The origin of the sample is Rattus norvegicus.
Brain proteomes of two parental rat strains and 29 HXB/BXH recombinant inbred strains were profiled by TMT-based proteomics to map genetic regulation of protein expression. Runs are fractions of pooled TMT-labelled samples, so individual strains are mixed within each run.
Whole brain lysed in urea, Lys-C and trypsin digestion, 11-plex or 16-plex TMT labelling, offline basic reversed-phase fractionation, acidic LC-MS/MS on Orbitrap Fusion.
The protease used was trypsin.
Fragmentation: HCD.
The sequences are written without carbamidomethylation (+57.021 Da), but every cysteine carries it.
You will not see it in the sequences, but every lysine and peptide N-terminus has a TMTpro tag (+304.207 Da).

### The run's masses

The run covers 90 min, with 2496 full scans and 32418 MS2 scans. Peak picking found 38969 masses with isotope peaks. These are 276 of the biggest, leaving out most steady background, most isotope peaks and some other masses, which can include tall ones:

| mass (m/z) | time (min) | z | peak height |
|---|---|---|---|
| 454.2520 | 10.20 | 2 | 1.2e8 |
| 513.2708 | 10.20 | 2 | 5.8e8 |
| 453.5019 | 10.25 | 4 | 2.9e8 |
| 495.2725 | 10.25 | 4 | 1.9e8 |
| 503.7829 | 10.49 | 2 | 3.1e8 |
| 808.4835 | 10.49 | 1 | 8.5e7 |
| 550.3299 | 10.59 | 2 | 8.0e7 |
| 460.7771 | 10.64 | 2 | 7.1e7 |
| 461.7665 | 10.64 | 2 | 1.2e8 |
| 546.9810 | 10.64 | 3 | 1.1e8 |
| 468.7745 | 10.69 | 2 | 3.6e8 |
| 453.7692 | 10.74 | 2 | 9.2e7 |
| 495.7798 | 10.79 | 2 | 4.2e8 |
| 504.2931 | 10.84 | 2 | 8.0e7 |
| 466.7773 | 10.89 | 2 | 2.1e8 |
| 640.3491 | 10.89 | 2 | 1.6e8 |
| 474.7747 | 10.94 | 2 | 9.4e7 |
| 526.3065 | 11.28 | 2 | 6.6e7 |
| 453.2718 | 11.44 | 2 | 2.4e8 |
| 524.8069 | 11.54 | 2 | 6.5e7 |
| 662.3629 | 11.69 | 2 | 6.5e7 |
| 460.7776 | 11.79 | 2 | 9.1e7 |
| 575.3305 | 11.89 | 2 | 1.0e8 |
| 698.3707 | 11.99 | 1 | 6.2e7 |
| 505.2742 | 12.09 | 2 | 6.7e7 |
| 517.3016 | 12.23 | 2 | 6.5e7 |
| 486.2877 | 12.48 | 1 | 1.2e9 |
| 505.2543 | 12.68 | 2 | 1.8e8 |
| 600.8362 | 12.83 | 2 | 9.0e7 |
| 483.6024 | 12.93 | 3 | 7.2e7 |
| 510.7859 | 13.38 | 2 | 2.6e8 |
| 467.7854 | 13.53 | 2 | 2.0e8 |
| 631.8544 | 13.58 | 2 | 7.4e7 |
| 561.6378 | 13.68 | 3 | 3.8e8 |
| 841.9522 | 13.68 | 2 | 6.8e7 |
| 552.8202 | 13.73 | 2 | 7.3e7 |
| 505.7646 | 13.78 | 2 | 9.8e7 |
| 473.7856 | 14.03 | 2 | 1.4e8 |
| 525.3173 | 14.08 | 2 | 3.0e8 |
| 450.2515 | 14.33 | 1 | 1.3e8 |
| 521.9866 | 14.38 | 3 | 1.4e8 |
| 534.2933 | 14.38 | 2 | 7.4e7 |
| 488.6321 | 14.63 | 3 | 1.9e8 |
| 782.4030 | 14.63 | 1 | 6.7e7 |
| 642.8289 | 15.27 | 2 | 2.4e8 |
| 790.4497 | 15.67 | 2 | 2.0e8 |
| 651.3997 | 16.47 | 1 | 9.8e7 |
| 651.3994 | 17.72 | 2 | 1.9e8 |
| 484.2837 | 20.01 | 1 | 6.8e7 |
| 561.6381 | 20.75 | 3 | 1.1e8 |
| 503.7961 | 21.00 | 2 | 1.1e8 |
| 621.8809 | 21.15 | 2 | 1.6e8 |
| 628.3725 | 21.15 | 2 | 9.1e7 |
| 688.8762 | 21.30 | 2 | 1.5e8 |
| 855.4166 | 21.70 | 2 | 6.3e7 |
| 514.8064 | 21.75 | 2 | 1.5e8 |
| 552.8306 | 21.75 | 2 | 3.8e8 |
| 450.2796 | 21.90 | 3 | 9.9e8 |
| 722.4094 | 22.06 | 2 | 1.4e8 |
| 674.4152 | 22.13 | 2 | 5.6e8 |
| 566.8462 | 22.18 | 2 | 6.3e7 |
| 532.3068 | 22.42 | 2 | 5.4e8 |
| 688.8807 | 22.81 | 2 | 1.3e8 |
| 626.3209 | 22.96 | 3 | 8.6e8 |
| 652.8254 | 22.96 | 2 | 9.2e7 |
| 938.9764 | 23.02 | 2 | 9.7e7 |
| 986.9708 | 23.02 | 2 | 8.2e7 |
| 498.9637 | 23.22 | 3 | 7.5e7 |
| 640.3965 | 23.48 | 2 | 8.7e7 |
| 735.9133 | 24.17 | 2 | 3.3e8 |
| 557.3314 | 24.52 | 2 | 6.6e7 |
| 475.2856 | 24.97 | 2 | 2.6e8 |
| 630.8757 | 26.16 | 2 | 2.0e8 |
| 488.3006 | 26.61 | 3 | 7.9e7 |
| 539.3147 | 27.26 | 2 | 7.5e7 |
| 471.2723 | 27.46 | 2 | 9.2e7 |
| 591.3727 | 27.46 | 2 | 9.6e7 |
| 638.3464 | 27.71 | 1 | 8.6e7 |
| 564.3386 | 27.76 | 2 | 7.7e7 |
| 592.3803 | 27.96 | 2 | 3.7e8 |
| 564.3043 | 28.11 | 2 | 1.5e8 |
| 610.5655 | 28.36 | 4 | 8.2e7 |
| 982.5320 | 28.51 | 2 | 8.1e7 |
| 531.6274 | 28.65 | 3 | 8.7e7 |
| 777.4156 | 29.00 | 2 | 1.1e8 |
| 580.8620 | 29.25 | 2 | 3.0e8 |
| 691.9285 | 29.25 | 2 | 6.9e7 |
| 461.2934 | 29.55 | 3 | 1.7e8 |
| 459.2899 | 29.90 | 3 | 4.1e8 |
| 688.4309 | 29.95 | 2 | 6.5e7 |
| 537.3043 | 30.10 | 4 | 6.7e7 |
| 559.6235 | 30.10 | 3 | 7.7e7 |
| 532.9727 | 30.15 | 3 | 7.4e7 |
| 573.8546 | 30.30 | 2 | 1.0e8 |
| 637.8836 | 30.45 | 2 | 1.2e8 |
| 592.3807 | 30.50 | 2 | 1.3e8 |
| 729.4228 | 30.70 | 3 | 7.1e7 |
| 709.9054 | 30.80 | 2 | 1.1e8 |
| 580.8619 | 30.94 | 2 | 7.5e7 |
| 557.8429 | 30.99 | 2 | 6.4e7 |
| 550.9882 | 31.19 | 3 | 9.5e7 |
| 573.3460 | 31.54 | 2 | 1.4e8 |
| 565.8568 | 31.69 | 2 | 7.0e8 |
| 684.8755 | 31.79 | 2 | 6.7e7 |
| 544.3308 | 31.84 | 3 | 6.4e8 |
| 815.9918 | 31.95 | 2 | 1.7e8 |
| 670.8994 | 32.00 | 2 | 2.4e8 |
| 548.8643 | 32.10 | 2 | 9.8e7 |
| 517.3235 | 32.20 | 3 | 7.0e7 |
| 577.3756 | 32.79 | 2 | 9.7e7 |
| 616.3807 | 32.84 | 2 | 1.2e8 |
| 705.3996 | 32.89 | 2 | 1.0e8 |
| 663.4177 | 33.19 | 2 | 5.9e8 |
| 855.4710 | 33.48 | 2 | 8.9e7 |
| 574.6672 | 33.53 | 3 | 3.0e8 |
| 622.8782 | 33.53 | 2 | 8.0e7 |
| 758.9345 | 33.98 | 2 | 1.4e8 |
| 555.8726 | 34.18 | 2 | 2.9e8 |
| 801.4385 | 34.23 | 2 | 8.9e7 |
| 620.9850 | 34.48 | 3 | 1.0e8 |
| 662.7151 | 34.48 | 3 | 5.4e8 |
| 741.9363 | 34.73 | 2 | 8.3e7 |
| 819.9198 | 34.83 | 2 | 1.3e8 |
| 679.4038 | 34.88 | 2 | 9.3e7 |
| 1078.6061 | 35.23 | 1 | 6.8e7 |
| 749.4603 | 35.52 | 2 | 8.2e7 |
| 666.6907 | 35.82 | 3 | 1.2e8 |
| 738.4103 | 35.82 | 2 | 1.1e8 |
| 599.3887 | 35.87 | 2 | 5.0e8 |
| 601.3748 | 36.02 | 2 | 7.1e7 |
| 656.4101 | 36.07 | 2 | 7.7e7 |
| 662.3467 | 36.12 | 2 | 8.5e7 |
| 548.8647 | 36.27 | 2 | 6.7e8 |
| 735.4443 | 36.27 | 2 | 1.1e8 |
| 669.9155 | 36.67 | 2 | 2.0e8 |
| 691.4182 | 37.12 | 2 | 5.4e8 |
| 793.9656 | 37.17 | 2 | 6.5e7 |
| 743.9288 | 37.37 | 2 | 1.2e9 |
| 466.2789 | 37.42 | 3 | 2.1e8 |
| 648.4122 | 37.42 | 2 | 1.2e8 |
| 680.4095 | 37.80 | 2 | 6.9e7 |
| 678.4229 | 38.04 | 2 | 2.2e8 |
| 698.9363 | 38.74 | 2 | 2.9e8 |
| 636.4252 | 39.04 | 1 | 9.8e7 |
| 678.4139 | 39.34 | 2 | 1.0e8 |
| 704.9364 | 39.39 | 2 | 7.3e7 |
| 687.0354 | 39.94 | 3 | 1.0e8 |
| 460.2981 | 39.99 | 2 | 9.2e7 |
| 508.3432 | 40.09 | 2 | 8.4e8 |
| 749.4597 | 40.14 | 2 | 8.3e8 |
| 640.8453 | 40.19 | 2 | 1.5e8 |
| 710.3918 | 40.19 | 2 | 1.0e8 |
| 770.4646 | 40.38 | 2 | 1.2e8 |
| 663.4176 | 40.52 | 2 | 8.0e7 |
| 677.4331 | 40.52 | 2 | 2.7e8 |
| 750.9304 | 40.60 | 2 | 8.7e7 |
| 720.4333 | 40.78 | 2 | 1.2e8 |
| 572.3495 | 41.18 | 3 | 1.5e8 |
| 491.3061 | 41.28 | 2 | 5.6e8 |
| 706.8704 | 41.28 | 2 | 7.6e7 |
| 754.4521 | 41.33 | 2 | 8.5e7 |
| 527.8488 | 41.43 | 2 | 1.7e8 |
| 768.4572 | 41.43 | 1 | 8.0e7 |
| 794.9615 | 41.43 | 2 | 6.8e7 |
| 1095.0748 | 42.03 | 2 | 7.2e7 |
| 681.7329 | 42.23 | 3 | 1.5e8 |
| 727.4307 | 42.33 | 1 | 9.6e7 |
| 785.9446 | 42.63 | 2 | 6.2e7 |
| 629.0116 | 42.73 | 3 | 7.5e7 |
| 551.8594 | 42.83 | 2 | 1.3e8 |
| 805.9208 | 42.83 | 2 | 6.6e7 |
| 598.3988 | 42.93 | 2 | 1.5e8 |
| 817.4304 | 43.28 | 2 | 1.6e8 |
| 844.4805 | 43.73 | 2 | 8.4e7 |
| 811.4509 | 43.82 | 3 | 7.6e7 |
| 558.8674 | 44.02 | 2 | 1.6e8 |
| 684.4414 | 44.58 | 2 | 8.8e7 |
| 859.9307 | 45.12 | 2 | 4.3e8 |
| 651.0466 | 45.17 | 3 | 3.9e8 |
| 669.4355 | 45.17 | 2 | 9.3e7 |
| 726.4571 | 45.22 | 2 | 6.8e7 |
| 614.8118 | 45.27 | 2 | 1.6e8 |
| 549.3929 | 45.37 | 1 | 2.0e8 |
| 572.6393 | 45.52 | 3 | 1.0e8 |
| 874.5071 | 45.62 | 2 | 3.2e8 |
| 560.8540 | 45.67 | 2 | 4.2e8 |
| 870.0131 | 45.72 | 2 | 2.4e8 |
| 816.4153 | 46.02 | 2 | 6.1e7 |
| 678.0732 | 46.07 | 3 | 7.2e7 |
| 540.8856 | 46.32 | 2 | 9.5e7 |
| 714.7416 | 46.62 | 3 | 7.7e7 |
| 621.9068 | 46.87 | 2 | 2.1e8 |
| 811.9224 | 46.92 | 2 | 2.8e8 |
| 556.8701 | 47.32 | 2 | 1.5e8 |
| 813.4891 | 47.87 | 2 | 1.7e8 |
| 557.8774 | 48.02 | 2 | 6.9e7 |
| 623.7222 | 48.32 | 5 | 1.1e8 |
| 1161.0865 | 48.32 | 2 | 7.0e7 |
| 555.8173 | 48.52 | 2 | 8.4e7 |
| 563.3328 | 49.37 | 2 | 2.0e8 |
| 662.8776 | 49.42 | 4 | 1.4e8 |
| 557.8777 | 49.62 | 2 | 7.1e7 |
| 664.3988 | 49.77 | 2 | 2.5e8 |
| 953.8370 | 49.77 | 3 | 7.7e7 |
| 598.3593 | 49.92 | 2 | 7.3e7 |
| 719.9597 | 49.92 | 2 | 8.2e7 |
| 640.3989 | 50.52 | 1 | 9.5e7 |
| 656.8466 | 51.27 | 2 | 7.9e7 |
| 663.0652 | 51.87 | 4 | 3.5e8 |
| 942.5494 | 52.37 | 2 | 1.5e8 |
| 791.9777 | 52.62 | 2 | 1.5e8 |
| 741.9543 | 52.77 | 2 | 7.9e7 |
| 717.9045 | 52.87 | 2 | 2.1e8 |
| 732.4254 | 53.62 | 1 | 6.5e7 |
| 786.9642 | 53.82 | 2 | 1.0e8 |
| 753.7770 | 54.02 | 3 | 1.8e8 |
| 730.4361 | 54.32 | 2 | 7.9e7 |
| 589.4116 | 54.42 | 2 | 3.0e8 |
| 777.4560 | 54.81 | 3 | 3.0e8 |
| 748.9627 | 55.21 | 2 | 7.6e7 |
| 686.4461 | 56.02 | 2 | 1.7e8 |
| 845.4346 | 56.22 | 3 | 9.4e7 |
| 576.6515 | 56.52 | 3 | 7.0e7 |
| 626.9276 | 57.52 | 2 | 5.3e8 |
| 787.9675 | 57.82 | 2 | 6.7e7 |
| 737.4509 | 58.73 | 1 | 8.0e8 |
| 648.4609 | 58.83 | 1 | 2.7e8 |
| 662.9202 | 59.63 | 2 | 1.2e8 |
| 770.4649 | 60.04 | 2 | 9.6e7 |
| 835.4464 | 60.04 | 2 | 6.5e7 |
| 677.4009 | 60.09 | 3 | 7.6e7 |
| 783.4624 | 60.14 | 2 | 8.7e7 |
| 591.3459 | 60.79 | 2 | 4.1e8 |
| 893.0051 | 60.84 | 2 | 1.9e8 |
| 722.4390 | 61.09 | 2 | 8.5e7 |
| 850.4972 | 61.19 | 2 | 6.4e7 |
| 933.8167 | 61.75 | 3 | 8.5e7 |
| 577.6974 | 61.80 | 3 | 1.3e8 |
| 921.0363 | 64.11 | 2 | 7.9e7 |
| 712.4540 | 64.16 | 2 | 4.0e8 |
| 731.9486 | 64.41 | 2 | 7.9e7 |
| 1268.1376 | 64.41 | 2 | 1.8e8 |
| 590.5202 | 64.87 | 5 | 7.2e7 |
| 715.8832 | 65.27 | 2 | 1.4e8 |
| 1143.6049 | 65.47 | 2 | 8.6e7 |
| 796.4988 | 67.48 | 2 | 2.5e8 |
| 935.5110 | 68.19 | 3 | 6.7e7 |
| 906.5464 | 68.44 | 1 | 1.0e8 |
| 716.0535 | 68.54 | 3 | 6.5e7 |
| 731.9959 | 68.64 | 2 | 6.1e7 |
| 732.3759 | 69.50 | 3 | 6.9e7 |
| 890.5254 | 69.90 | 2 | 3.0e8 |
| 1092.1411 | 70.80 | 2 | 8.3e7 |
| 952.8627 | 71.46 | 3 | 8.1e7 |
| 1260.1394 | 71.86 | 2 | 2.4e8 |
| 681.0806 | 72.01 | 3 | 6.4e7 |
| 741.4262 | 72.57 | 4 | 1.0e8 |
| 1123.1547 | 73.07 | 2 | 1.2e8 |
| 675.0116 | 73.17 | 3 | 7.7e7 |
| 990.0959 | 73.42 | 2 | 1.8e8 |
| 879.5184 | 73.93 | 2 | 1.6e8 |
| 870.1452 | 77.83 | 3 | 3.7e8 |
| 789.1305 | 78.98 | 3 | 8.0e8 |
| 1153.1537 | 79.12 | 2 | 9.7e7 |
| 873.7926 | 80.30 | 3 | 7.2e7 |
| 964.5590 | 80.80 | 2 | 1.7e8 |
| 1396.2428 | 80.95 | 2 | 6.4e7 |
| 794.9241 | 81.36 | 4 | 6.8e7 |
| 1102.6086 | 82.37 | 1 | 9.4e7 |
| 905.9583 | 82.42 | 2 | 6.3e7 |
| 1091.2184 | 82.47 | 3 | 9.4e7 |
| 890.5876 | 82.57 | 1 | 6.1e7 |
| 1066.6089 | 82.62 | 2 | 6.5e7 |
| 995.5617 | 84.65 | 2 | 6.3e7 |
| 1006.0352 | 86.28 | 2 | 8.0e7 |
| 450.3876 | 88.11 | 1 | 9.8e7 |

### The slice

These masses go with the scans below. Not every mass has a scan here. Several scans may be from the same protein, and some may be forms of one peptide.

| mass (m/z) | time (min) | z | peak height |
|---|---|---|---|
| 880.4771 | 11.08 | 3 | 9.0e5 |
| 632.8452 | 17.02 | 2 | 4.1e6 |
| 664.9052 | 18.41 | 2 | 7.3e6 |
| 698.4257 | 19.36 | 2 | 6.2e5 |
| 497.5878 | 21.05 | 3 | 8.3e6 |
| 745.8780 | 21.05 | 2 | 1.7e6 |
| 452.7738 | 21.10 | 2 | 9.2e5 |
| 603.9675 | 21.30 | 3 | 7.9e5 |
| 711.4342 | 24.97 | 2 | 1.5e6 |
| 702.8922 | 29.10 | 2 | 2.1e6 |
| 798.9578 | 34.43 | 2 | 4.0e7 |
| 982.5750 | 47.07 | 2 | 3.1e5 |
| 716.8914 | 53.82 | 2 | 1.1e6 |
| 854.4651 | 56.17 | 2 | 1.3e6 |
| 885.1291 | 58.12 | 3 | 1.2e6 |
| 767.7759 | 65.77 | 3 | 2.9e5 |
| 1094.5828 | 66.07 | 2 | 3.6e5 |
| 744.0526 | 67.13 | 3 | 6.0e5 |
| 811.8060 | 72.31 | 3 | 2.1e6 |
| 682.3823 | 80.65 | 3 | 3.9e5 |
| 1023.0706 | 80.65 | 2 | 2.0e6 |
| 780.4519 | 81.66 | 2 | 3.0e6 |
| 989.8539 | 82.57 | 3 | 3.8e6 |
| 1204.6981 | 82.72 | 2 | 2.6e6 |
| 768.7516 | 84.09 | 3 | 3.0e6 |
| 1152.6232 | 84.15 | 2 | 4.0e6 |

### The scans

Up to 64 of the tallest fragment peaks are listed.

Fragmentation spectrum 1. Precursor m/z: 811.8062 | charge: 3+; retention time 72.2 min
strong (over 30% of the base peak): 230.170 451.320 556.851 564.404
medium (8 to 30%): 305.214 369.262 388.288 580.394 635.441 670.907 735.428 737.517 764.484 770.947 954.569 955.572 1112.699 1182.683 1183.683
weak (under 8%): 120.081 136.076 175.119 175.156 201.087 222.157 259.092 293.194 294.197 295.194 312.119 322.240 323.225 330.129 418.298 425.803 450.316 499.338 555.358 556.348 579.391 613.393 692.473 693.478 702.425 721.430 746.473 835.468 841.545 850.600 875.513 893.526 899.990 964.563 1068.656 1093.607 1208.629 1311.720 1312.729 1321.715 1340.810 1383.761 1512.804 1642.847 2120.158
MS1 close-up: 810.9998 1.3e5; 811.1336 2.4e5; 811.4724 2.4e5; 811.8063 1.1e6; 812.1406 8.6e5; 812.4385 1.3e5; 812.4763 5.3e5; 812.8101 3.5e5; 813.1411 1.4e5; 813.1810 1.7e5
Best hit: KIFDIDEAEEAIK, probability 99%
Annotation:
  451.320 y1
  564.404 y2
  635.441 y3
  764.484 y4
  893.526 y5
  964.563 y6
  1093.607 y7
  1208.629 y8
  1321.715 y9
  737.517 b1
  369.262 b1^2
  850.600 b2
  425.803 b2^2
  499.338 b3^2
  1112.699 b4
  556.851 b4^2
  613.393 b5^2
  1340.810 b6
  670.907 b6^2
  735.428 b7^2
  770.947 b8^2
  835.468 b9^2
  899.990 b10^2
  746.473 y4-H2O
  875.513 y5-H2O
  201.087 EA internal
  259.092 EE internal
  312.119 EAE-H2O internal
  330.129 EAE internal
  120.081 Imm-F
  305.214 whole tag

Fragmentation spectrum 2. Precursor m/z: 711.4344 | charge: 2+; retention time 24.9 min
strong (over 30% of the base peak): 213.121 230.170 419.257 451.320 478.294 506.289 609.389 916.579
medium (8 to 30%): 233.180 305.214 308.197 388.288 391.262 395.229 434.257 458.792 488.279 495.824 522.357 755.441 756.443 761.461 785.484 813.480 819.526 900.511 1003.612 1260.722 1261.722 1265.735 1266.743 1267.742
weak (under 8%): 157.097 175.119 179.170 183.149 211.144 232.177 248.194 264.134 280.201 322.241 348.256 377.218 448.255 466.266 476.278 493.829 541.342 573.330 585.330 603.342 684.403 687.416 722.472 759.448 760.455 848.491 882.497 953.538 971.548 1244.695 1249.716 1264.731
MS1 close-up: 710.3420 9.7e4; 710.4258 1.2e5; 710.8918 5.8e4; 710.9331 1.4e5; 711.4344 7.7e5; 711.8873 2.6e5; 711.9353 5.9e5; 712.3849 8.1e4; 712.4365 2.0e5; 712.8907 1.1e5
Best hit: NSPPISAK, probability 99%
Annotation:
  451.320 y1
  522.357 y2
  609.389 y3
  722.472 y4
  819.526 y5
  916.579 y6
  458.792 y6^2
  1003.612 y7
  419.257 b1
  506.289 b2
  603.342 b3
  813.480 b5
  900.511 b6
  971.548 b7
  488.279 b2-H2O
  585.330 b3-H2O
  882.497 b6-H2O
  953.538 b7-H2O
  391.262 a1
  478.294 a2
  785.484 a5
  183.149 PI-CO internal
  211.144 PI internal
  308.197 PPI internal
  395.229 SPPI internal
  466.266 PPISA internal
  305.214 whole tag

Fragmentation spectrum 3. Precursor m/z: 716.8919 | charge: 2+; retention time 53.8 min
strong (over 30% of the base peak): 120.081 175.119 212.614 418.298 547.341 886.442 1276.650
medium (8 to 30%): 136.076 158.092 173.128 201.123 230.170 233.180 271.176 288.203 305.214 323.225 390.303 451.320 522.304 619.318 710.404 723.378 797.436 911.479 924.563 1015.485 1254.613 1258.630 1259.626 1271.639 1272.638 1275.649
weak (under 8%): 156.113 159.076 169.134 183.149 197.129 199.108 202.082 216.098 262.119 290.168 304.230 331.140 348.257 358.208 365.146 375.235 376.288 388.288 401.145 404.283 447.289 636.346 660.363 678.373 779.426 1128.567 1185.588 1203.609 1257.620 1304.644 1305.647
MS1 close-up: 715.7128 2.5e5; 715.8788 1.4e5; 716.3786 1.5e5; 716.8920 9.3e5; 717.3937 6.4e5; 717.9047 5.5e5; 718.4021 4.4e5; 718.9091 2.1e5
Best hit: LEYSNFSIR, probability 99%
Annotation:
  175.119 y1
  288.203 y2
  375.235 y3
  522.304 y4
  636.346 y5
  723.378 y6
  886.442 y7
  1015.485 y8
  418.298 b1
  547.341 b2
  710.404 b3
  797.436 b4
  911.479 b5
  158.092 y1-NH3
  271.176 y2-NH3
  358.208 y3-NH3
  619.318 y5-NH3
  779.426 b4-H2O
  390.303 a1
  173.128 SI-CO internal
  201.123 SI internal
  202.082 SN internal
  262.119 NF internal
  365.146 YSN internal
  120.081 Imm-F
  136.076 Imm-Y
  305.214 whole tag

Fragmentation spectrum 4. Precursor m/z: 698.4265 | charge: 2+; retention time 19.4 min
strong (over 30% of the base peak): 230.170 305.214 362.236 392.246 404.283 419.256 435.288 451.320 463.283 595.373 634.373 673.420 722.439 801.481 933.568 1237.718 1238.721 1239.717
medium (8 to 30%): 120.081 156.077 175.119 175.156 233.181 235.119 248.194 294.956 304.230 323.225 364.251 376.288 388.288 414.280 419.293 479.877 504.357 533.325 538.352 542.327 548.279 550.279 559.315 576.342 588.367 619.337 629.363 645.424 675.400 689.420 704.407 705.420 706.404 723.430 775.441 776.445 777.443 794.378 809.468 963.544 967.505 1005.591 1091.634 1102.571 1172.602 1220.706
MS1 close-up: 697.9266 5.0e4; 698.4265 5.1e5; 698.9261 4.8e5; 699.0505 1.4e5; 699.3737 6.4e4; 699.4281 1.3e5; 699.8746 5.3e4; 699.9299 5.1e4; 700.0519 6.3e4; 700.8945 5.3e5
Best hit: GTPIQGSK, probability 90%
Annotation:
  451.320 y1
  538.352 y2
  595.373 y3
  723.430 y4
  933.568 y6
  362.236 b1
  463.283 b2
  673.420 b4
  801.481 b5
  705.420 y4-H2O
  706.404 y4-NH3
  542.327 b3-H2O
  435.288 a2
  645.424 a4
  689.420 p-H2O^2
  305.214 whole tag

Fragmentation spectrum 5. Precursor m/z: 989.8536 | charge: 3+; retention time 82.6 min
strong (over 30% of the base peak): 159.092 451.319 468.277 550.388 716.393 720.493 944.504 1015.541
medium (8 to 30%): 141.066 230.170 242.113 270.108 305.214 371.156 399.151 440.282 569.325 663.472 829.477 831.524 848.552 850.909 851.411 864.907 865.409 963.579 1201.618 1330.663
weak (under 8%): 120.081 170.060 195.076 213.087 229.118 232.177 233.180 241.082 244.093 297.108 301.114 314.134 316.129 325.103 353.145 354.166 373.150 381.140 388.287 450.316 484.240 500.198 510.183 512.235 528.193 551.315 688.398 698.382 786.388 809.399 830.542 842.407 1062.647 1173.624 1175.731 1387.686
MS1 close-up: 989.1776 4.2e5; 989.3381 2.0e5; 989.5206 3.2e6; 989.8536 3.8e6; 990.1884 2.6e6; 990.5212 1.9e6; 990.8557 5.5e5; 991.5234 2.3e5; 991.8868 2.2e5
Best hit: YTFLDAWEGM[+15.9949]EELVDQGLVK, probability 90%
Annotation:
  451.319 y1
  550.388 y2
  663.472 y3
  720.493 y4
  848.552 y5
  963.579 y6
  1062.647 y7
  1175.731 y8
  468.277 b1
  569.325 b2
  716.393 b3
  829.477 b4
  944.504 b5
  1015.541 b6
  1201.618 b7
  1330.663 b8
  1387.686 b9
  831.524 y5-NH3
  551.315 b2-H2O
  698.382 b3-H2O
  440.282 a1
  688.398 a3
  1173.624 a7
  229.118 LD internal
  244.093 DQ internal
  301.114 DQG internal
  316.129 WE internal
  373.150 DAW internal
  120.081 Imm-F
  159.092 Imm-W
  305.214 whole tag

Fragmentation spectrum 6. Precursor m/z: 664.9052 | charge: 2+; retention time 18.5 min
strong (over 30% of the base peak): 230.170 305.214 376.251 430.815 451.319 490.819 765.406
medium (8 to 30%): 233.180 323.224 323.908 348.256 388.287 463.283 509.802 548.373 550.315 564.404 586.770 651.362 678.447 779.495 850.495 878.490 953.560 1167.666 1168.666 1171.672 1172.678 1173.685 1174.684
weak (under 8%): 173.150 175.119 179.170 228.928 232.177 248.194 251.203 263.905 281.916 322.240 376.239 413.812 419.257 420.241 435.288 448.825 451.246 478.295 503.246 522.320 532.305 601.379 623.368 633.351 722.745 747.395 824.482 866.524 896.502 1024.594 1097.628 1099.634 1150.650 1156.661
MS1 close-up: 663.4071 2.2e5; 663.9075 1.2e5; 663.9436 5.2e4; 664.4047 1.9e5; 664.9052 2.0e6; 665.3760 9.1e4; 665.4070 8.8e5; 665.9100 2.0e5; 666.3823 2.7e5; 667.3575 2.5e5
Best hit: ASSSQLK, probability 45%; else ASSSQIK, probability 45%
I/L variants: identical fragment masses.
Annotation, assuming the first:
  451.319 y1
  564.404 y2
  779.495 y4
  866.524 y5
  953.560 y6
  376.251 b1
  463.283 b2
  550.315 b3
  765.406 b5
  878.490 b6
  532.305 b3-H2O
  747.395 b5-H2O
  348.256 a1
  435.288 a2
  522.320 a3
  850.495 a6
  305.214 whole tag

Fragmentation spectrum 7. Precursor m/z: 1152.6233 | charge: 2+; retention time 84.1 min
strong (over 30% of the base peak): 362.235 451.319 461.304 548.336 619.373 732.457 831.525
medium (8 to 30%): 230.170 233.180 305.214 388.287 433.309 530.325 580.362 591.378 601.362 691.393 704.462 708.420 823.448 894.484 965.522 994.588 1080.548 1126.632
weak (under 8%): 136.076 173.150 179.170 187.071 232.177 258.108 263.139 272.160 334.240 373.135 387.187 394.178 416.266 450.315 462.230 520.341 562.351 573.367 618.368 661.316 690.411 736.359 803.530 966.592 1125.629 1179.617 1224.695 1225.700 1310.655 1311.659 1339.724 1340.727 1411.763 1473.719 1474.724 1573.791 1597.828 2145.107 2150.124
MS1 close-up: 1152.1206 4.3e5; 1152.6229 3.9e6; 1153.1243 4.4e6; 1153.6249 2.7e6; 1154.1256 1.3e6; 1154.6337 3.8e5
Best hit: GVSAIVYMVDAADQEK, probability 99%
Annotation:
  451.319 y1
  580.362 y2
  708.420 y3
  823.448 y4
  894.484 y5
  965.522 y6
  1080.548 y7
  1179.617 y8
  1310.655 y9
  1473.719 y10
  362.235 b1
  461.304 b2
  548.336 b3
  619.373 b4
  732.457 b5
  831.525 b6
  994.588 b7
  1125.629 b8
  1224.695 b9
  1339.724 b10
  562.351 y2-H2O
  690.411 y3-H2O
  691.393 y3-NH3
  530.325 b3-H2O
  601.362 b4-H2O
  334.240 a1
  433.309 a2
  520.341 a3
  591.378 a4
  704.462 a5
  803.530 a6
  966.592 a7
  187.071 DA internal
  258.108 QE internal
  263.139 VY internal
  272.160 SAI internal
  373.135 DQE internal
  394.178 VYM internal
  136.076 Imm-Y
  305.214 whole tag
  1126.632 b8 M+1
  1225.700 b9 M+1
  1311.659 y9 M+1

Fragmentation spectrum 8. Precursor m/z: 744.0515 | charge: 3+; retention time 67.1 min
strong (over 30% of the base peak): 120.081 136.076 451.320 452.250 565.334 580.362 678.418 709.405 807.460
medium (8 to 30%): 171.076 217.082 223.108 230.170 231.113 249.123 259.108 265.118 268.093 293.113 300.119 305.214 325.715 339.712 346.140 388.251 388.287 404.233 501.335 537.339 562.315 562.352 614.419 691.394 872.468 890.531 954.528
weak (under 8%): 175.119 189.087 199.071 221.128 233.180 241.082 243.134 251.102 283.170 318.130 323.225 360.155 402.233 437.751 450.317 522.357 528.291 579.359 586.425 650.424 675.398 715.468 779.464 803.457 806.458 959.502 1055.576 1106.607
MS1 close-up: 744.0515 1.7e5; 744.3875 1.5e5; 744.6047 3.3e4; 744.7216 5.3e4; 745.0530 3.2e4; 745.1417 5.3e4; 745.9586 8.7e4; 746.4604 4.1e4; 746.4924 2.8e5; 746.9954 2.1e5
Best hit: M[+15.9949]LLEFTDTSYEEK, probability 99%
Annotation:
  451.320 y1
  580.362 y2
  709.405 y3
  872.468 y4
  959.502 y5
  452.250 b1
  565.334 b2
  678.418 b3
  807.460 b4
  954.528 b5
  1055.576 b6
  562.352 y2-H2O
  691.394 y3-H2O
  501.335 b2-CH4SO
  614.419 b3-CH4SO
  890.531 b5-CH4SO
  1106.607 b7-CH4SO
  537.339 a2
  650.424 a3
  779.464 a4
  171.076 TS-H2O internal
  189.087 TS internal
  199.071 TD-H2O internal
  217.082 TD internal
  221.128 FT-CO internal
  223.108 SY-CO internal
  231.113 FT-H2O internal
  243.134 LE internal
  249.123 FT internal
  251.102 SY internal
  265.118 YE-CO internal
  293.113 YE internal
  300.119 TDT-H2O internal
  318.130 TDT internal
  120.081 Imm-F
  136.076 Imm-Y
  305.214 whole tag

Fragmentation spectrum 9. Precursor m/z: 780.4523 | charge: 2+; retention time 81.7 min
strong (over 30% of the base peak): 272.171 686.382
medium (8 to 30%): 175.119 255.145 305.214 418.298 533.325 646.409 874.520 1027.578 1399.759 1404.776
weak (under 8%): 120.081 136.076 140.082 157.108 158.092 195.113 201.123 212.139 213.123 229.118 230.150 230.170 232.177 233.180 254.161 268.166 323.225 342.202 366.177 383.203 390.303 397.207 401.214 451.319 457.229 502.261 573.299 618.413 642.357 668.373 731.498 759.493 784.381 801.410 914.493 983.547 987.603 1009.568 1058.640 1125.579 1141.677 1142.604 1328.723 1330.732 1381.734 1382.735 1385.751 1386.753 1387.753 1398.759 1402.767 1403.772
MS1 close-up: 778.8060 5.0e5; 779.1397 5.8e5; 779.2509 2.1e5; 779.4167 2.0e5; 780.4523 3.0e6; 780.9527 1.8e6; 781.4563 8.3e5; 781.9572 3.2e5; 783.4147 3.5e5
Best hit: LDLLDLATEPR, probability 99%
Annotation:
  175.119 y1
  272.171 y2
  401.214 y3
  502.261 y4
  573.299 y5
  686.382 y6
  801.410 y7
  914.493 y8
  1027.578 y9
  1142.604 y10
  418.298 b1
  533.325 b2
  646.409 b3
  759.493 b4
  874.520 b5
  987.603 b6
  1058.640 b7
  157.108 y1-H2O
  158.092 y1-NH3
  254.161 y2-H2O
  255.145 y2-NH3
  383.203 y3-H2O
  668.373 y6-H2O
  784.381 y7-NH3
  1009.568 y9-H2O
  1125.579 y10-NH3
  1141.677 b8-H2O
  390.303 a1
  618.413 a3
  731.498 a4
  201.123 DL-CO internal
  229.118 DL internal
  342.202 DLL internal
  457.229 DLLD internal
  305.214 whole tag

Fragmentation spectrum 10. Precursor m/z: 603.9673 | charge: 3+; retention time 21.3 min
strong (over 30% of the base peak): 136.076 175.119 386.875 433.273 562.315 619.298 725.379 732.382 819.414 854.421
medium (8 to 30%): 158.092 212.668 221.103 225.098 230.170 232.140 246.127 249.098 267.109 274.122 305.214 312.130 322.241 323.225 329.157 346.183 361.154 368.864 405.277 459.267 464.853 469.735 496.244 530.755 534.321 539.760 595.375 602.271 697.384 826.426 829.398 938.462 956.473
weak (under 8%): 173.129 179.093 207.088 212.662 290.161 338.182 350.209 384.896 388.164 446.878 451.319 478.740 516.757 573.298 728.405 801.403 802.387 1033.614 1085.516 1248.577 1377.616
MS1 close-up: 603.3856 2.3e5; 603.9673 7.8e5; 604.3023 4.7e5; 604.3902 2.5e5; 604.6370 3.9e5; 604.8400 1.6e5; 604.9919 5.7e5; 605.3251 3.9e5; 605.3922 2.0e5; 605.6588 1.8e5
Best hit: QEYEHSICINGR, probability 99%
Annotation:
  175.119 y1
  232.140 y2
  346.183 y3
  459.267 y4
  619.298 y5
  732.382 y6
  819.414 y7
  956.473 y8
  478.740 y8^2
  1085.516 y9
  1248.577 y10
  1377.616 y11
  433.273 b1
  562.315 b2
  725.379 b3
  854.421 b4
  496.244 b5^2
  539.760 b6^2
  158.092 y1-NH3
  329.157 y3-NH3
  602.271 y5-NH3
  801.403 y7-H2O
  802.387 y7-NH3
  938.462 y8-H2O
  469.735 y8-H2O^2
  530.755 b6-H2O^2
  405.277 a1
  534.321 a2
  697.384 a3
  826.426 a4
  207.088 HS-H2O internal
  225.098 HS internal
  246.127 IC-CO internal
  249.098 EH-H2O internal
  267.109 EH internal
  274.122 IC internal
  338.182 HSI internal
  361.154 SIC internal
  388.164 CIN internal
  136.076 Imm-Y
  305.214 whole tag

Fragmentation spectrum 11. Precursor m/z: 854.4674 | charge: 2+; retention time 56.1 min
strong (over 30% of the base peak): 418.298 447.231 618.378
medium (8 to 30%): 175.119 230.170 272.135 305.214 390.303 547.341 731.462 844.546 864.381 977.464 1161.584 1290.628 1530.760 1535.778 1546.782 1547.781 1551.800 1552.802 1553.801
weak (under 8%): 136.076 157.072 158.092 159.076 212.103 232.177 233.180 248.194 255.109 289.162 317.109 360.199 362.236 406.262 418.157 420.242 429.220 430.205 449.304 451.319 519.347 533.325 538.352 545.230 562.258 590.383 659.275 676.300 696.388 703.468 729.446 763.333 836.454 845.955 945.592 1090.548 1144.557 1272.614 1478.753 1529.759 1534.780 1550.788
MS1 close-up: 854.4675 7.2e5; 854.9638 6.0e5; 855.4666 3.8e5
Best hit: LEALITSNDSANR, probability 99%
Annotation:
  175.119 y1
  289.162 y2
  360.199 y3
  447.231 y4
  562.258 y5
  676.300 y6
  763.333 y7
  864.381 y8
  977.464 y9
  1090.548 y10
  1161.584 y11
  1290.628 y12
  418.298 b1
  547.341 b2
  618.378 b3
  731.462 b4
  844.546 b5
  945.592 b6
  158.092 y1-NH3
  272.135 y2-NH3
  429.220 y4-H2O
  430.205 y4-NH3
  545.230 y5-NH3
  659.275 y6-NH3
  1144.557 y11-NH3
  1272.614 y12-H2O
  390.303 a1
  519.347 a2
  590.383 a3
  703.468 a4
  845.955 p-NH3^2
  159.076 SA internal
  317.109 SND internal
  418.157 TSND internal
  305.214 whole tag

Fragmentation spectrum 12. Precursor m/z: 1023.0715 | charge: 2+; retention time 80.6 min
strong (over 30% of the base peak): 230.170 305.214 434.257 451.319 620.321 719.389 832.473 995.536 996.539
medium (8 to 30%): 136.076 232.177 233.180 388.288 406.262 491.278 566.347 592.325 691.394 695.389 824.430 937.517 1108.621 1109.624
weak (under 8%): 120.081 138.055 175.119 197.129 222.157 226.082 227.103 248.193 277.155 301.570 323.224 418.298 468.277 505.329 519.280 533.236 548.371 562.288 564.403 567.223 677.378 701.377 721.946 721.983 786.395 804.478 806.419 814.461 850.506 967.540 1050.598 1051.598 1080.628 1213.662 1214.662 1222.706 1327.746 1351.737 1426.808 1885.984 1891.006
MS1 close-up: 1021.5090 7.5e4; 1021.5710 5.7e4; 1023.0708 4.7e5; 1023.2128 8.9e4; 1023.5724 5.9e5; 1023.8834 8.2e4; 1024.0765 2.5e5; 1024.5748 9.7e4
Best hit: EGEVLYIIEEDK, probability 99%
Annotation:
  451.319 y1
  566.347 y2
  695.389 y3
  824.430 y4
  937.517 y5
  1050.598 y6
  1213.662 y7
  434.257 b1
  491.278 b2
  620.321 b3
  719.389 b4
  832.473 b5
  995.536 b6
  1108.621 b7
  677.378 y3-H2O
  806.419 y4-H2O
  701.377 b4-H2O
  814.461 b5-H2O
  406.262 a1
  592.325 a3
  691.394 a4
  804.478 a5
  967.540 a6
  1080.628 a7
  277.155 LY internal
  519.280 YIIE internal
  136.076 Imm-Y
  305.214 whole tag
  996.539 b6 M+1
  1051.598 y6 M+1
  1109.624 b7 M+1
  1214.662 y7 M+1

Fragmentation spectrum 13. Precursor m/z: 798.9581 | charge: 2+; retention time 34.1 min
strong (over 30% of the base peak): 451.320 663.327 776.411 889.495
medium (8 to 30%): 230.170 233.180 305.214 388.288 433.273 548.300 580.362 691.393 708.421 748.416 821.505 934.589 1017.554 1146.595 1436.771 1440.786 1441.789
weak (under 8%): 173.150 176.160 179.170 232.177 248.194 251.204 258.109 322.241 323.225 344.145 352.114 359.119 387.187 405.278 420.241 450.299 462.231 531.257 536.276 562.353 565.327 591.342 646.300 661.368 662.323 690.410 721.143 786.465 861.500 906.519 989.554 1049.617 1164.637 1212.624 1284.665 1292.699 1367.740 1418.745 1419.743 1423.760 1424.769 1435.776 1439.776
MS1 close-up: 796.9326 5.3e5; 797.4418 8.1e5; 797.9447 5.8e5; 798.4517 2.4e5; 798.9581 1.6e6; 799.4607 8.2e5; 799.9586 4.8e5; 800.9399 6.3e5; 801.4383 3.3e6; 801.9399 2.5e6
Best hit: QDDIIQEK, probability 99%
Annotation:
  451.320 y1
  580.362 y2
  708.421 y3
  821.505 y4
  934.589 y5
  1049.617 y6
  1164.637 y7
  433.273 b1
  548.300 b2
  663.327 b3
  776.411 b4
  889.495 b5
  1017.554 b6
  1146.595 b7
  562.353 y2-H2O
  690.410 y3-H2O
  691.393 y3-NH3
  646.300 b3-NH3
  405.278 a1
  748.416 a4
  861.500 a5
  989.554 a6
  258.109 QE internal
  344.145 DDI internal
  305.214 whole tag

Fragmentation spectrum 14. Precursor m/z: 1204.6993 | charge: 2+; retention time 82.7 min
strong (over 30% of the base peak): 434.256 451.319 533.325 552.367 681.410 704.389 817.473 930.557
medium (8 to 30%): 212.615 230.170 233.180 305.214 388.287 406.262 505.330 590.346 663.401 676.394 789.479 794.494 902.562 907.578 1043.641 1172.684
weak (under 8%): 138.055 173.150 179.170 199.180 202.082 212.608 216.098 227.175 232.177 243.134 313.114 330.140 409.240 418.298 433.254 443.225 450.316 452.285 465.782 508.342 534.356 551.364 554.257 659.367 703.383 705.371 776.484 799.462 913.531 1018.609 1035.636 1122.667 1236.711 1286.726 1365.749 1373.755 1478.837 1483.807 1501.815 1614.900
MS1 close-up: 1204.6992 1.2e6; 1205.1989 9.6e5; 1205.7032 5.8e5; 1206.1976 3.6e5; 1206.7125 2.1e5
Best hit: EVGNLLLENSQLLETK, probability 99%
Annotation:
  451.319 y1
  552.367 y2
  681.410 y3
  794.494 y4
  907.578 y5
  1035.636 y6
  1122.667 y7
  1236.711 y8
  1365.749 y9
  1478.837 y10
  434.256 b1
  533.325 b2
  590.346 b3
  704.389 b4
  817.473 b5
  930.557 b6
  1043.641 b7
  1172.684 b8
  1286.726 b9
  1373.755 b10
  1501.815 b11
  1614.900 b12
  534.356 y2-H2O
  663.401 y3-H2O
  776.484 y4-H2O
  1018.609 y6-NH3
  799.462 b5-H2O
  913.531 b6-NH3
  1483.807 b11-H2O
  406.262 a1
  505.330 a2
  676.394 a4
  789.479 a5
  902.562 a6
  199.180 LL-CO internal
  202.082 NS internal
  216.098 SQ internal
  227.175 LL internal
  243.134 LE internal
  330.140 NSQ internal
  443.225 NSQL internal
  305.214 whole tag

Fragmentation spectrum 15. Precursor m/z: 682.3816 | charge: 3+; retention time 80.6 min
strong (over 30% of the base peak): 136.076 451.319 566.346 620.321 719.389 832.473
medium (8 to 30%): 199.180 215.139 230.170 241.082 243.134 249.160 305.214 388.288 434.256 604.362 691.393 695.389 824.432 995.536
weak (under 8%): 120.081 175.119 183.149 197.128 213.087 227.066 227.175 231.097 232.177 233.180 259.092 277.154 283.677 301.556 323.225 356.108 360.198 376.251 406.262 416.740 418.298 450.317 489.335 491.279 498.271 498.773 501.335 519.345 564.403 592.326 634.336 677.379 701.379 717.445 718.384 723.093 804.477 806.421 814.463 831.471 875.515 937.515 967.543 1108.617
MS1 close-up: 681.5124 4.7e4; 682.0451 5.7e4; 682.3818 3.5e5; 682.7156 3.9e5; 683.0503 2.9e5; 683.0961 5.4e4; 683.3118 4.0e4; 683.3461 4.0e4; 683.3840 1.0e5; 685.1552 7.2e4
The same neutral mass as scan 12, at another charge and at about the same time. The peaks in common include that scan's b5, b6, b7, y1, y2, y3, y4 and y5.
Best hit: EGEVLYIIEEDK, probability 99%
Annotation:
  451.319 y1
  566.346 y2
  283.677 y2^2
  695.389 y3
  824.432 y4
  937.515 y5
  434.256 b1
  491.279 b2
  620.321 b3
  719.389 b4
  832.473 b5
  995.536 b6
  1108.617 b7
  677.379 y3-H2O
  806.421 y4-H2O
  701.379 b4-H2O
  814.463 b5-H2O
  406.262 a1
  592.326 a3
  691.393 a4
  804.477 a5
  967.543 a6
  199.180 II-CO internal
  215.139 IE-CO internal
  227.175 II internal
  231.097 EE-CO internal
  241.082 EE-H2O internal
  243.134 IE internal
  249.160 LY-CO internal
  259.092 EE internal
  277.154 LY internal
  136.076 Imm-Y
  305.214 whole tag

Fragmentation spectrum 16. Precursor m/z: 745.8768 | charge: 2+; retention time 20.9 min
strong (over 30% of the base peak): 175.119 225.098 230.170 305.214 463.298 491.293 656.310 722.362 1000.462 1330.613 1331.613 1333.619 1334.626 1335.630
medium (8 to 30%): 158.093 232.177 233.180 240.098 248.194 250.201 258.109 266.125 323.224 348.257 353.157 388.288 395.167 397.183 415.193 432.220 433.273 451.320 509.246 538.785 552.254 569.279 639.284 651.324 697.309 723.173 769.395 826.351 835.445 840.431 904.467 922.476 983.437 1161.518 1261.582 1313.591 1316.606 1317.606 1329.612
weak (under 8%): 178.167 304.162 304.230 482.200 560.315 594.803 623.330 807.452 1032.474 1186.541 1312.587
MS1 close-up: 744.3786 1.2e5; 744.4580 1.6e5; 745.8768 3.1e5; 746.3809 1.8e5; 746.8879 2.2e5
Best hit: WCALSHQER, probability 99%
Annotation:
  175.119 y1
  304.162 y2
  432.220 y3
  569.279 y4
  656.310 y5
  769.395 y6
  840.431 y7
  1000.462 y8
  491.293 b1
  651.324 b2
  722.362 b3
  835.445 b4
  922.476 b5
  158.093 y1-NH3
  415.193 y3-NH3
  552.254 y4-NH3
  639.284 y5-NH3
  983.437 y8-NH3
  904.467 b5-H2O
  463.298 a1
  623.330 a2
  807.452 a4
  353.157 SHQ internal
  395.167 HQE internal
  482.200 SHQE internal
  305.214 whole tag

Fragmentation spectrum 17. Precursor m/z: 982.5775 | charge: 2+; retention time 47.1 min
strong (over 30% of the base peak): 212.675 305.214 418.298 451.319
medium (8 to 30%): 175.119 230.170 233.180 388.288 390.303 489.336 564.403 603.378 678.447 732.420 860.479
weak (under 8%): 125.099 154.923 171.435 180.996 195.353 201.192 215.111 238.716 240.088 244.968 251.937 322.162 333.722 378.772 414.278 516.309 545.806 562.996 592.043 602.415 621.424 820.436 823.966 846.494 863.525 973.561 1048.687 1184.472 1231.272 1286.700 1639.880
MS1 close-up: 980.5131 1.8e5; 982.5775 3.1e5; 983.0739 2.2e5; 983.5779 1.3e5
Best hit: LANEQIQNAGGLK, probability 99%
Annotation:
  451.319 y1
  564.403 y2
  621.424 y3
  678.447 y4
  863.525 y6
  418.298 b1
  489.336 b2
  603.378 b3
  732.420 b4
  860.479 b5
  973.561 b6
  1286.700 b9
  846.494 y6-NH3
  390.303 a1
  305.214 whole tag

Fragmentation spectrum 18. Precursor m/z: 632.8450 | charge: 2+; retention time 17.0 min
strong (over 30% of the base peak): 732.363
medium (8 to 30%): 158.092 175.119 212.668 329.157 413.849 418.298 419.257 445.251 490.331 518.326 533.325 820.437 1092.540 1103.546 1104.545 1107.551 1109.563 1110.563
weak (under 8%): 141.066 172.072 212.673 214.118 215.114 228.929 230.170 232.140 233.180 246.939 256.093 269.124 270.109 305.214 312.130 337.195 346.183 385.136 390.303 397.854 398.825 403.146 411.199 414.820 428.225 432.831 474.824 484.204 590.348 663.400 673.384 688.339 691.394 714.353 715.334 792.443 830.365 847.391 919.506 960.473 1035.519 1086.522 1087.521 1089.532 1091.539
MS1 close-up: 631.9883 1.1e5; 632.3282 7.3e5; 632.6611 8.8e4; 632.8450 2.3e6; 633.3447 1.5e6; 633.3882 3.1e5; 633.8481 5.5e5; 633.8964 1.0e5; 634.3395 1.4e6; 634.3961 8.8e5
Best hit: LDGTEVNGR, probability 99%
Annotation:
  175.119 y1
  232.140 y2
  346.183 y3
  445.251 y4
  732.363 y7
  847.391 y8
  418.298 b1
  533.325 b2
  590.348 b3
  691.394 b4
  820.437 b5
  919.506 b6
  158.092 y1-NH3
  215.114 y2-NH3
  329.157 y3-NH3
  428.225 y4-NH3
  714.353 y7-H2O
  715.334 y7-NH3
  830.365 y8-NH3
  673.384 b4-H2O
  390.303 a1
  663.400 a4
  792.443 a5
  172.072 NG internal
  214.118 VN internal
  403.146 DGTE internal
  305.214 whole tag

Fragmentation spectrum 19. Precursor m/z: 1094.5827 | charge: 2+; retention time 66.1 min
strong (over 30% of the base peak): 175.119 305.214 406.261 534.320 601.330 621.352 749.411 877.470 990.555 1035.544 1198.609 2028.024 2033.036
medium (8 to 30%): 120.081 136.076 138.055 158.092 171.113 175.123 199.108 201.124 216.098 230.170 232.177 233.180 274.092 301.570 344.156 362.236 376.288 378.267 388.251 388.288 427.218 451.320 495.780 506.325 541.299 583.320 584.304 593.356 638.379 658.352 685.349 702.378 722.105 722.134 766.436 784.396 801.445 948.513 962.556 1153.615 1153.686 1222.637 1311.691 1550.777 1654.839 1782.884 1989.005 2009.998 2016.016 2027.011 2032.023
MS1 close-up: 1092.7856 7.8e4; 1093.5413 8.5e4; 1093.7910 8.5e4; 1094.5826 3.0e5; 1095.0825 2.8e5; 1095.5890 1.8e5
Best hit: TQSQQLYSFVTPTLDR, probability 99%
Annotation:
  175.119 y1
  601.330 y5
  702.378 y6
  801.445 y7
  948.513 y8
  1035.544 y9
  1198.609 y10
  1311.691 y11
  1654.839 y14
  1782.884 y15
  406.261 b1
  534.320 b2
  621.352 b3
  749.411 b4
  877.470 b5
  990.555 b6
  1153.615 b7
  158.092 y1-NH3
  583.320 y5-H2O
  584.304 y5-NH3
  685.349 y6-NH3
  1550.777 y13-NH3
  1222.637 b8-H2O
  378.267 a1
  506.325 a2
  593.356 a3
  962.556 a6
  171.113 TP-CO internal
  199.108 TP internal
  201.124 VT internal
  216.098 QS internal
  344.156 QSQ internal
  427.218 PTLD internal
  120.081 Imm-F
  136.076 Imm-Y
  305.214 whole tag

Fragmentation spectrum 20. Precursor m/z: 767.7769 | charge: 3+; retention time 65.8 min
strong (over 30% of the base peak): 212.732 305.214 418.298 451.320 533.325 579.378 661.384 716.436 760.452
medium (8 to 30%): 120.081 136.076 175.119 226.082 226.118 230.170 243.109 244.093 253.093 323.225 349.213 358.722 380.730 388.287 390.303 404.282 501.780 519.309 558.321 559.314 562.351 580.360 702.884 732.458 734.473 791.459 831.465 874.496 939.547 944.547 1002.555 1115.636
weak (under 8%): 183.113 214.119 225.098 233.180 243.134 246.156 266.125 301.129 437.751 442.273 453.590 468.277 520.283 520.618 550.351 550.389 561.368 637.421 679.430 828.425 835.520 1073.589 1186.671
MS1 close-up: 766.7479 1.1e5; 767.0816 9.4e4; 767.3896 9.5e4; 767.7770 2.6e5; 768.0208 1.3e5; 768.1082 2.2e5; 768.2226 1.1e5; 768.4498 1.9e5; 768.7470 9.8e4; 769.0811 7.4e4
Best hit: IDQVNQLLELDHQK, probability 99%
Annotation:
  451.320 y1
  579.378 y2
  716.436 y3
  358.722 y3^2
  831.465 y4
  944.547 y5
  1073.589 y6
  1186.671 y7
  418.298 b1
  533.325 b2
  661.384 b3
  760.452 b4
  874.496 b5
  1002.555 b6
  1115.636 b7
  561.368 y2-H2O
  562.351 y2-NH3
  390.303 a1
  732.458 a4
  214.119 VN internal
  225.098 DH-CO internal
  243.109 NQ internal
  243.134 LE internal
  244.093 DQ internal
  253.093 DH internal
  266.125 HQ internal
  305.214 whole tag

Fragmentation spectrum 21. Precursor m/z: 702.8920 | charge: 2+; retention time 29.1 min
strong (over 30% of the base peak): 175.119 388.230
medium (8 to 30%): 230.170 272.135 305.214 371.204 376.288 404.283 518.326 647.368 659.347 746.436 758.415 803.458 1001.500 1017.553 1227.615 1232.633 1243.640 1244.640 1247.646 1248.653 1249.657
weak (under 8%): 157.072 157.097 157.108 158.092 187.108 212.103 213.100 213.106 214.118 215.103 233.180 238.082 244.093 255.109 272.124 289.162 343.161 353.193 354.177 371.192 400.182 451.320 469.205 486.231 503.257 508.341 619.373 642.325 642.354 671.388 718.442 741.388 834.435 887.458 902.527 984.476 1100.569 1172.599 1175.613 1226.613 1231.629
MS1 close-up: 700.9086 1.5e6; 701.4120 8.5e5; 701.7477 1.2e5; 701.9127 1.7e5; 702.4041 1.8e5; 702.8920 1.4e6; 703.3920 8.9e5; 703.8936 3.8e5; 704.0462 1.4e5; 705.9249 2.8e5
Best hit: VNEVGVDVNR, probability 99%
Annotation:
  175.119 y1
  289.162 y2
  388.230 y3
  503.257 y4
  659.347 y6
  758.415 y7
  887.458 y8
  1001.500 y9
  404.283 b1
  518.326 b2
  647.368 b3
  746.436 b4
  803.458 b5
  902.527 b6
  1017.553 b7
  157.108 y1-H2O
  158.092 y1-NH3
  272.135 y2-NH3
  371.204 y3-NH3
  486.231 y4-NH3
  642.325 y6-NH3
  741.388 y7-NH3
  984.476 y9-NH3
  376.288 a1
  619.373 a3
  718.442 a4
  157.097 VG internal
  187.108 VD-CO internal
  214.118 VN internal
  215.103 VD internal
  244.093 NE internal
  272.124 GVD internal
  343.161 NEV internal
  371.192 VGVD internal
  400.182 NEVG internal
  305.214 whole tag

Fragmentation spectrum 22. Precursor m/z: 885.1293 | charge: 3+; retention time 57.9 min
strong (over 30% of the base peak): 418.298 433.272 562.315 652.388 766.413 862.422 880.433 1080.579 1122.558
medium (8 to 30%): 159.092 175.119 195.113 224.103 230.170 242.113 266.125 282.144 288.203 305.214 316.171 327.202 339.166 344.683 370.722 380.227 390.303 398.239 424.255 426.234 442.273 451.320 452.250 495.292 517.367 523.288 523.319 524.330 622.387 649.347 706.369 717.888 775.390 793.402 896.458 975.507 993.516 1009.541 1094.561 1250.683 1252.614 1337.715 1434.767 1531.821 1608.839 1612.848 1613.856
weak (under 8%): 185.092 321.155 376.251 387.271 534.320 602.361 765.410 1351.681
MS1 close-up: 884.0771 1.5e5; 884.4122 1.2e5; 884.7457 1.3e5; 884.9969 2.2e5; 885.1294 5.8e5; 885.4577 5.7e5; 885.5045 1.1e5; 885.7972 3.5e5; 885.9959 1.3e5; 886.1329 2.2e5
Best hit: QESGSSLEPPSGLALEDGAHVLR, probability 99%
Annotation:
  175.119 y1
  288.203 y2
  387.271 y3
  524.330 y4
  652.388 y6
  896.458 y8
  1009.541 y9
  1080.579 y10
  1250.683 y12
  1337.715 y13
  1434.767 y14
  717.888 y14^2
  1531.821 y15
  766.413 y15^2
  433.272 b1
  562.315 b2
  649.347 b3
  706.369 b4
  793.402 b5
  880.433 b6
  993.516 b7
  1122.558 b8
  775.390 b5-H2O
  862.422 b6-H2O
  975.507 b7-H2O
  534.320 a2
  765.410 a5
  1094.561 a8
  185.092 PS internal
  195.113 PP internal
  224.103 PSG-H2O internal
  242.113 PSG internal
  266.125 GAH internal
  282.144 PPS internal
  339.166 PPSG internal
  426.234 PSGLA internal
  452.250 PPSGL internal
  523.288 PPSGLA internal
  305.214 whole tag

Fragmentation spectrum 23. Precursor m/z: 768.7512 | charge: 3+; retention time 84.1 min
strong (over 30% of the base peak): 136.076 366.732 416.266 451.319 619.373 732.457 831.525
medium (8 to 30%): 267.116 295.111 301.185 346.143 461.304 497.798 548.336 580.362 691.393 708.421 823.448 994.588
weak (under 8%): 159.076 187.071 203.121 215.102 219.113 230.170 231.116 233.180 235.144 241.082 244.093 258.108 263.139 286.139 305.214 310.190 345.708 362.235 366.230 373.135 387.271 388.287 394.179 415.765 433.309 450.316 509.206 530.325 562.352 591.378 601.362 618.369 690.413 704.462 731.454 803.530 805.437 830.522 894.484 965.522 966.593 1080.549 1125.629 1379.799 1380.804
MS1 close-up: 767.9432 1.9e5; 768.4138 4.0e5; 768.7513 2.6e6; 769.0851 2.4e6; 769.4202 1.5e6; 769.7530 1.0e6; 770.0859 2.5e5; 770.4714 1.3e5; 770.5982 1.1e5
Same neutral mass as scan 7, in a different charge state and at about the same time. Shared peaks include that scan's b8, y1, y2, y3, y4, y5, y6 and y7.
Best hit: GVSAIVYMVDAADQEK, probability 99%
Annotation:
  451.319 y1
  580.362 y2
  708.421 y3
  823.448 y4
  894.484 y5
  965.522 y6
  1080.549 y7
  362.235 b1
  461.304 b2
  548.336 b3
  619.373 b4
  732.457 b5
  831.525 b6
  994.588 b7
  1125.629 b8
  562.352 y2-H2O
  690.413 y3-H2O
  691.393 y3-NH3
  345.708 y3-H2O^2
  805.437 y4-H2O
  530.325 b3-H2O
  601.362 b4-H2O
  433.309 a2
  591.378 a4
  704.462 a5
  803.530 a6
  966.593 a7
  159.076 SA internal
  187.071 DA internal
  203.121 MV-CO internal
  215.102 VD internal
  231.116 MV internal
  235.144 VY-CO internal
  244.093 DQ internal
  258.108 QE internal
  263.139 VY internal
  267.116 YM-CO internal
  286.139 VDA internal
  295.111 YM internal
  346.143 MVD internal
  373.135 DQE internal
  394.179 VYM internal
  509.206 YMVD internal
  136.076 Imm-Y
  305.214 whole tag

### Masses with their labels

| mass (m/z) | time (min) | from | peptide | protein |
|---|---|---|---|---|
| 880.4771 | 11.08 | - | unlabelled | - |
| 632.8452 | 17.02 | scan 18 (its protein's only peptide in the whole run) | LDGTEVNGR | Srsf4 (rests on one peptide) |
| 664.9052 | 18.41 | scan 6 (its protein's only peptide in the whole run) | ASSSQLK (I or L uncertain) | Bmp6 (rests on one peptide) |
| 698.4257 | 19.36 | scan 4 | GTPIQGSK | Dst |
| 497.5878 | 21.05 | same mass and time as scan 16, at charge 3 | WCALSHQER | Tf |
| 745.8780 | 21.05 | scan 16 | WCALSHQER | Tf |
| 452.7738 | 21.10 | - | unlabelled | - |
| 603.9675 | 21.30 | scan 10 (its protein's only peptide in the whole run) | QEYEHSICINGR | Cfh (rests on one peptide) |
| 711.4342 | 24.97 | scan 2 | NSPPISAK | Dst |
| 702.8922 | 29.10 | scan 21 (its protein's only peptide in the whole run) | VNEVGVDVNR | Supt6h (rests on one peptide) |
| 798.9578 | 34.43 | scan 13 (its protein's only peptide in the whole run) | QDDIIQEK | Otud7b (rests on one peptide) |
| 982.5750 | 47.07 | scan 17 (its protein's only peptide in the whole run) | LANEQIQNAGGLK | Antxr2 (rests on one peptide) |
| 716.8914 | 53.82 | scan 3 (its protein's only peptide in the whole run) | LEYSNFSIR | Acyp2 (rests on one peptide) |
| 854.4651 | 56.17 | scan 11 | LEALITSNDSANR | Dst |
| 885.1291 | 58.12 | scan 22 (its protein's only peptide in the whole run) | QESGSSLEPPSGLALEDGAHVLR | Trappc10 (rests on one peptide) |
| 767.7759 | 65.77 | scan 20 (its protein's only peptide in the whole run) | IDQVNQLLELDHQK | Cops2 (rests on one peptide) |
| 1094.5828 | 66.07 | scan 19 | TQSQQLYSFVTPTLDR | Plxna3 |
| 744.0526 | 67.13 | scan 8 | M[+15.9949]LLEFTDTSYEEK | Gstm5 |
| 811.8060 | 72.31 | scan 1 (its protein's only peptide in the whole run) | KIFDIDEAEEAIK | Eif2s2 (rests on one peptide) |
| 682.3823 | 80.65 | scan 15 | EGEVLYIIEEDK | Fnbp1l |
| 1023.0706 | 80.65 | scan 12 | EGEVLYIIEEDK | Fnbp1l |
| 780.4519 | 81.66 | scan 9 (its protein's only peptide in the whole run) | LDLLDLATEPR | B4galnt1 (rests on one peptide) |
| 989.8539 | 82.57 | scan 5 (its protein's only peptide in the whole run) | YTFLDAWEGM[+15.9949]EELVDQGLVK | aldose reductase (A6IEL9) (rests on one peptide) |
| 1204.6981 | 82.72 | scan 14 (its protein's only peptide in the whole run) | EVGNLLLENSQLLETK | Mapk8ip3 (rests on one peptide) |
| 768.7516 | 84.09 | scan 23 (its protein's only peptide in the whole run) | GVSAIVYMVDAADQEK | Arl8a (rests on one peptide) |
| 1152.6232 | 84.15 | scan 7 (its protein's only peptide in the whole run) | GVSAIVYMVDAADQEK | Arl8a (rests on one peptide) |

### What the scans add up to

- Scans 2, 4 and 11: 3 peptides of Dystonin (Dst, A0A8I5ZQD4). These scans cover residues 4964-4971, 5314-5326 and 7574-7581 of its 7701 residues.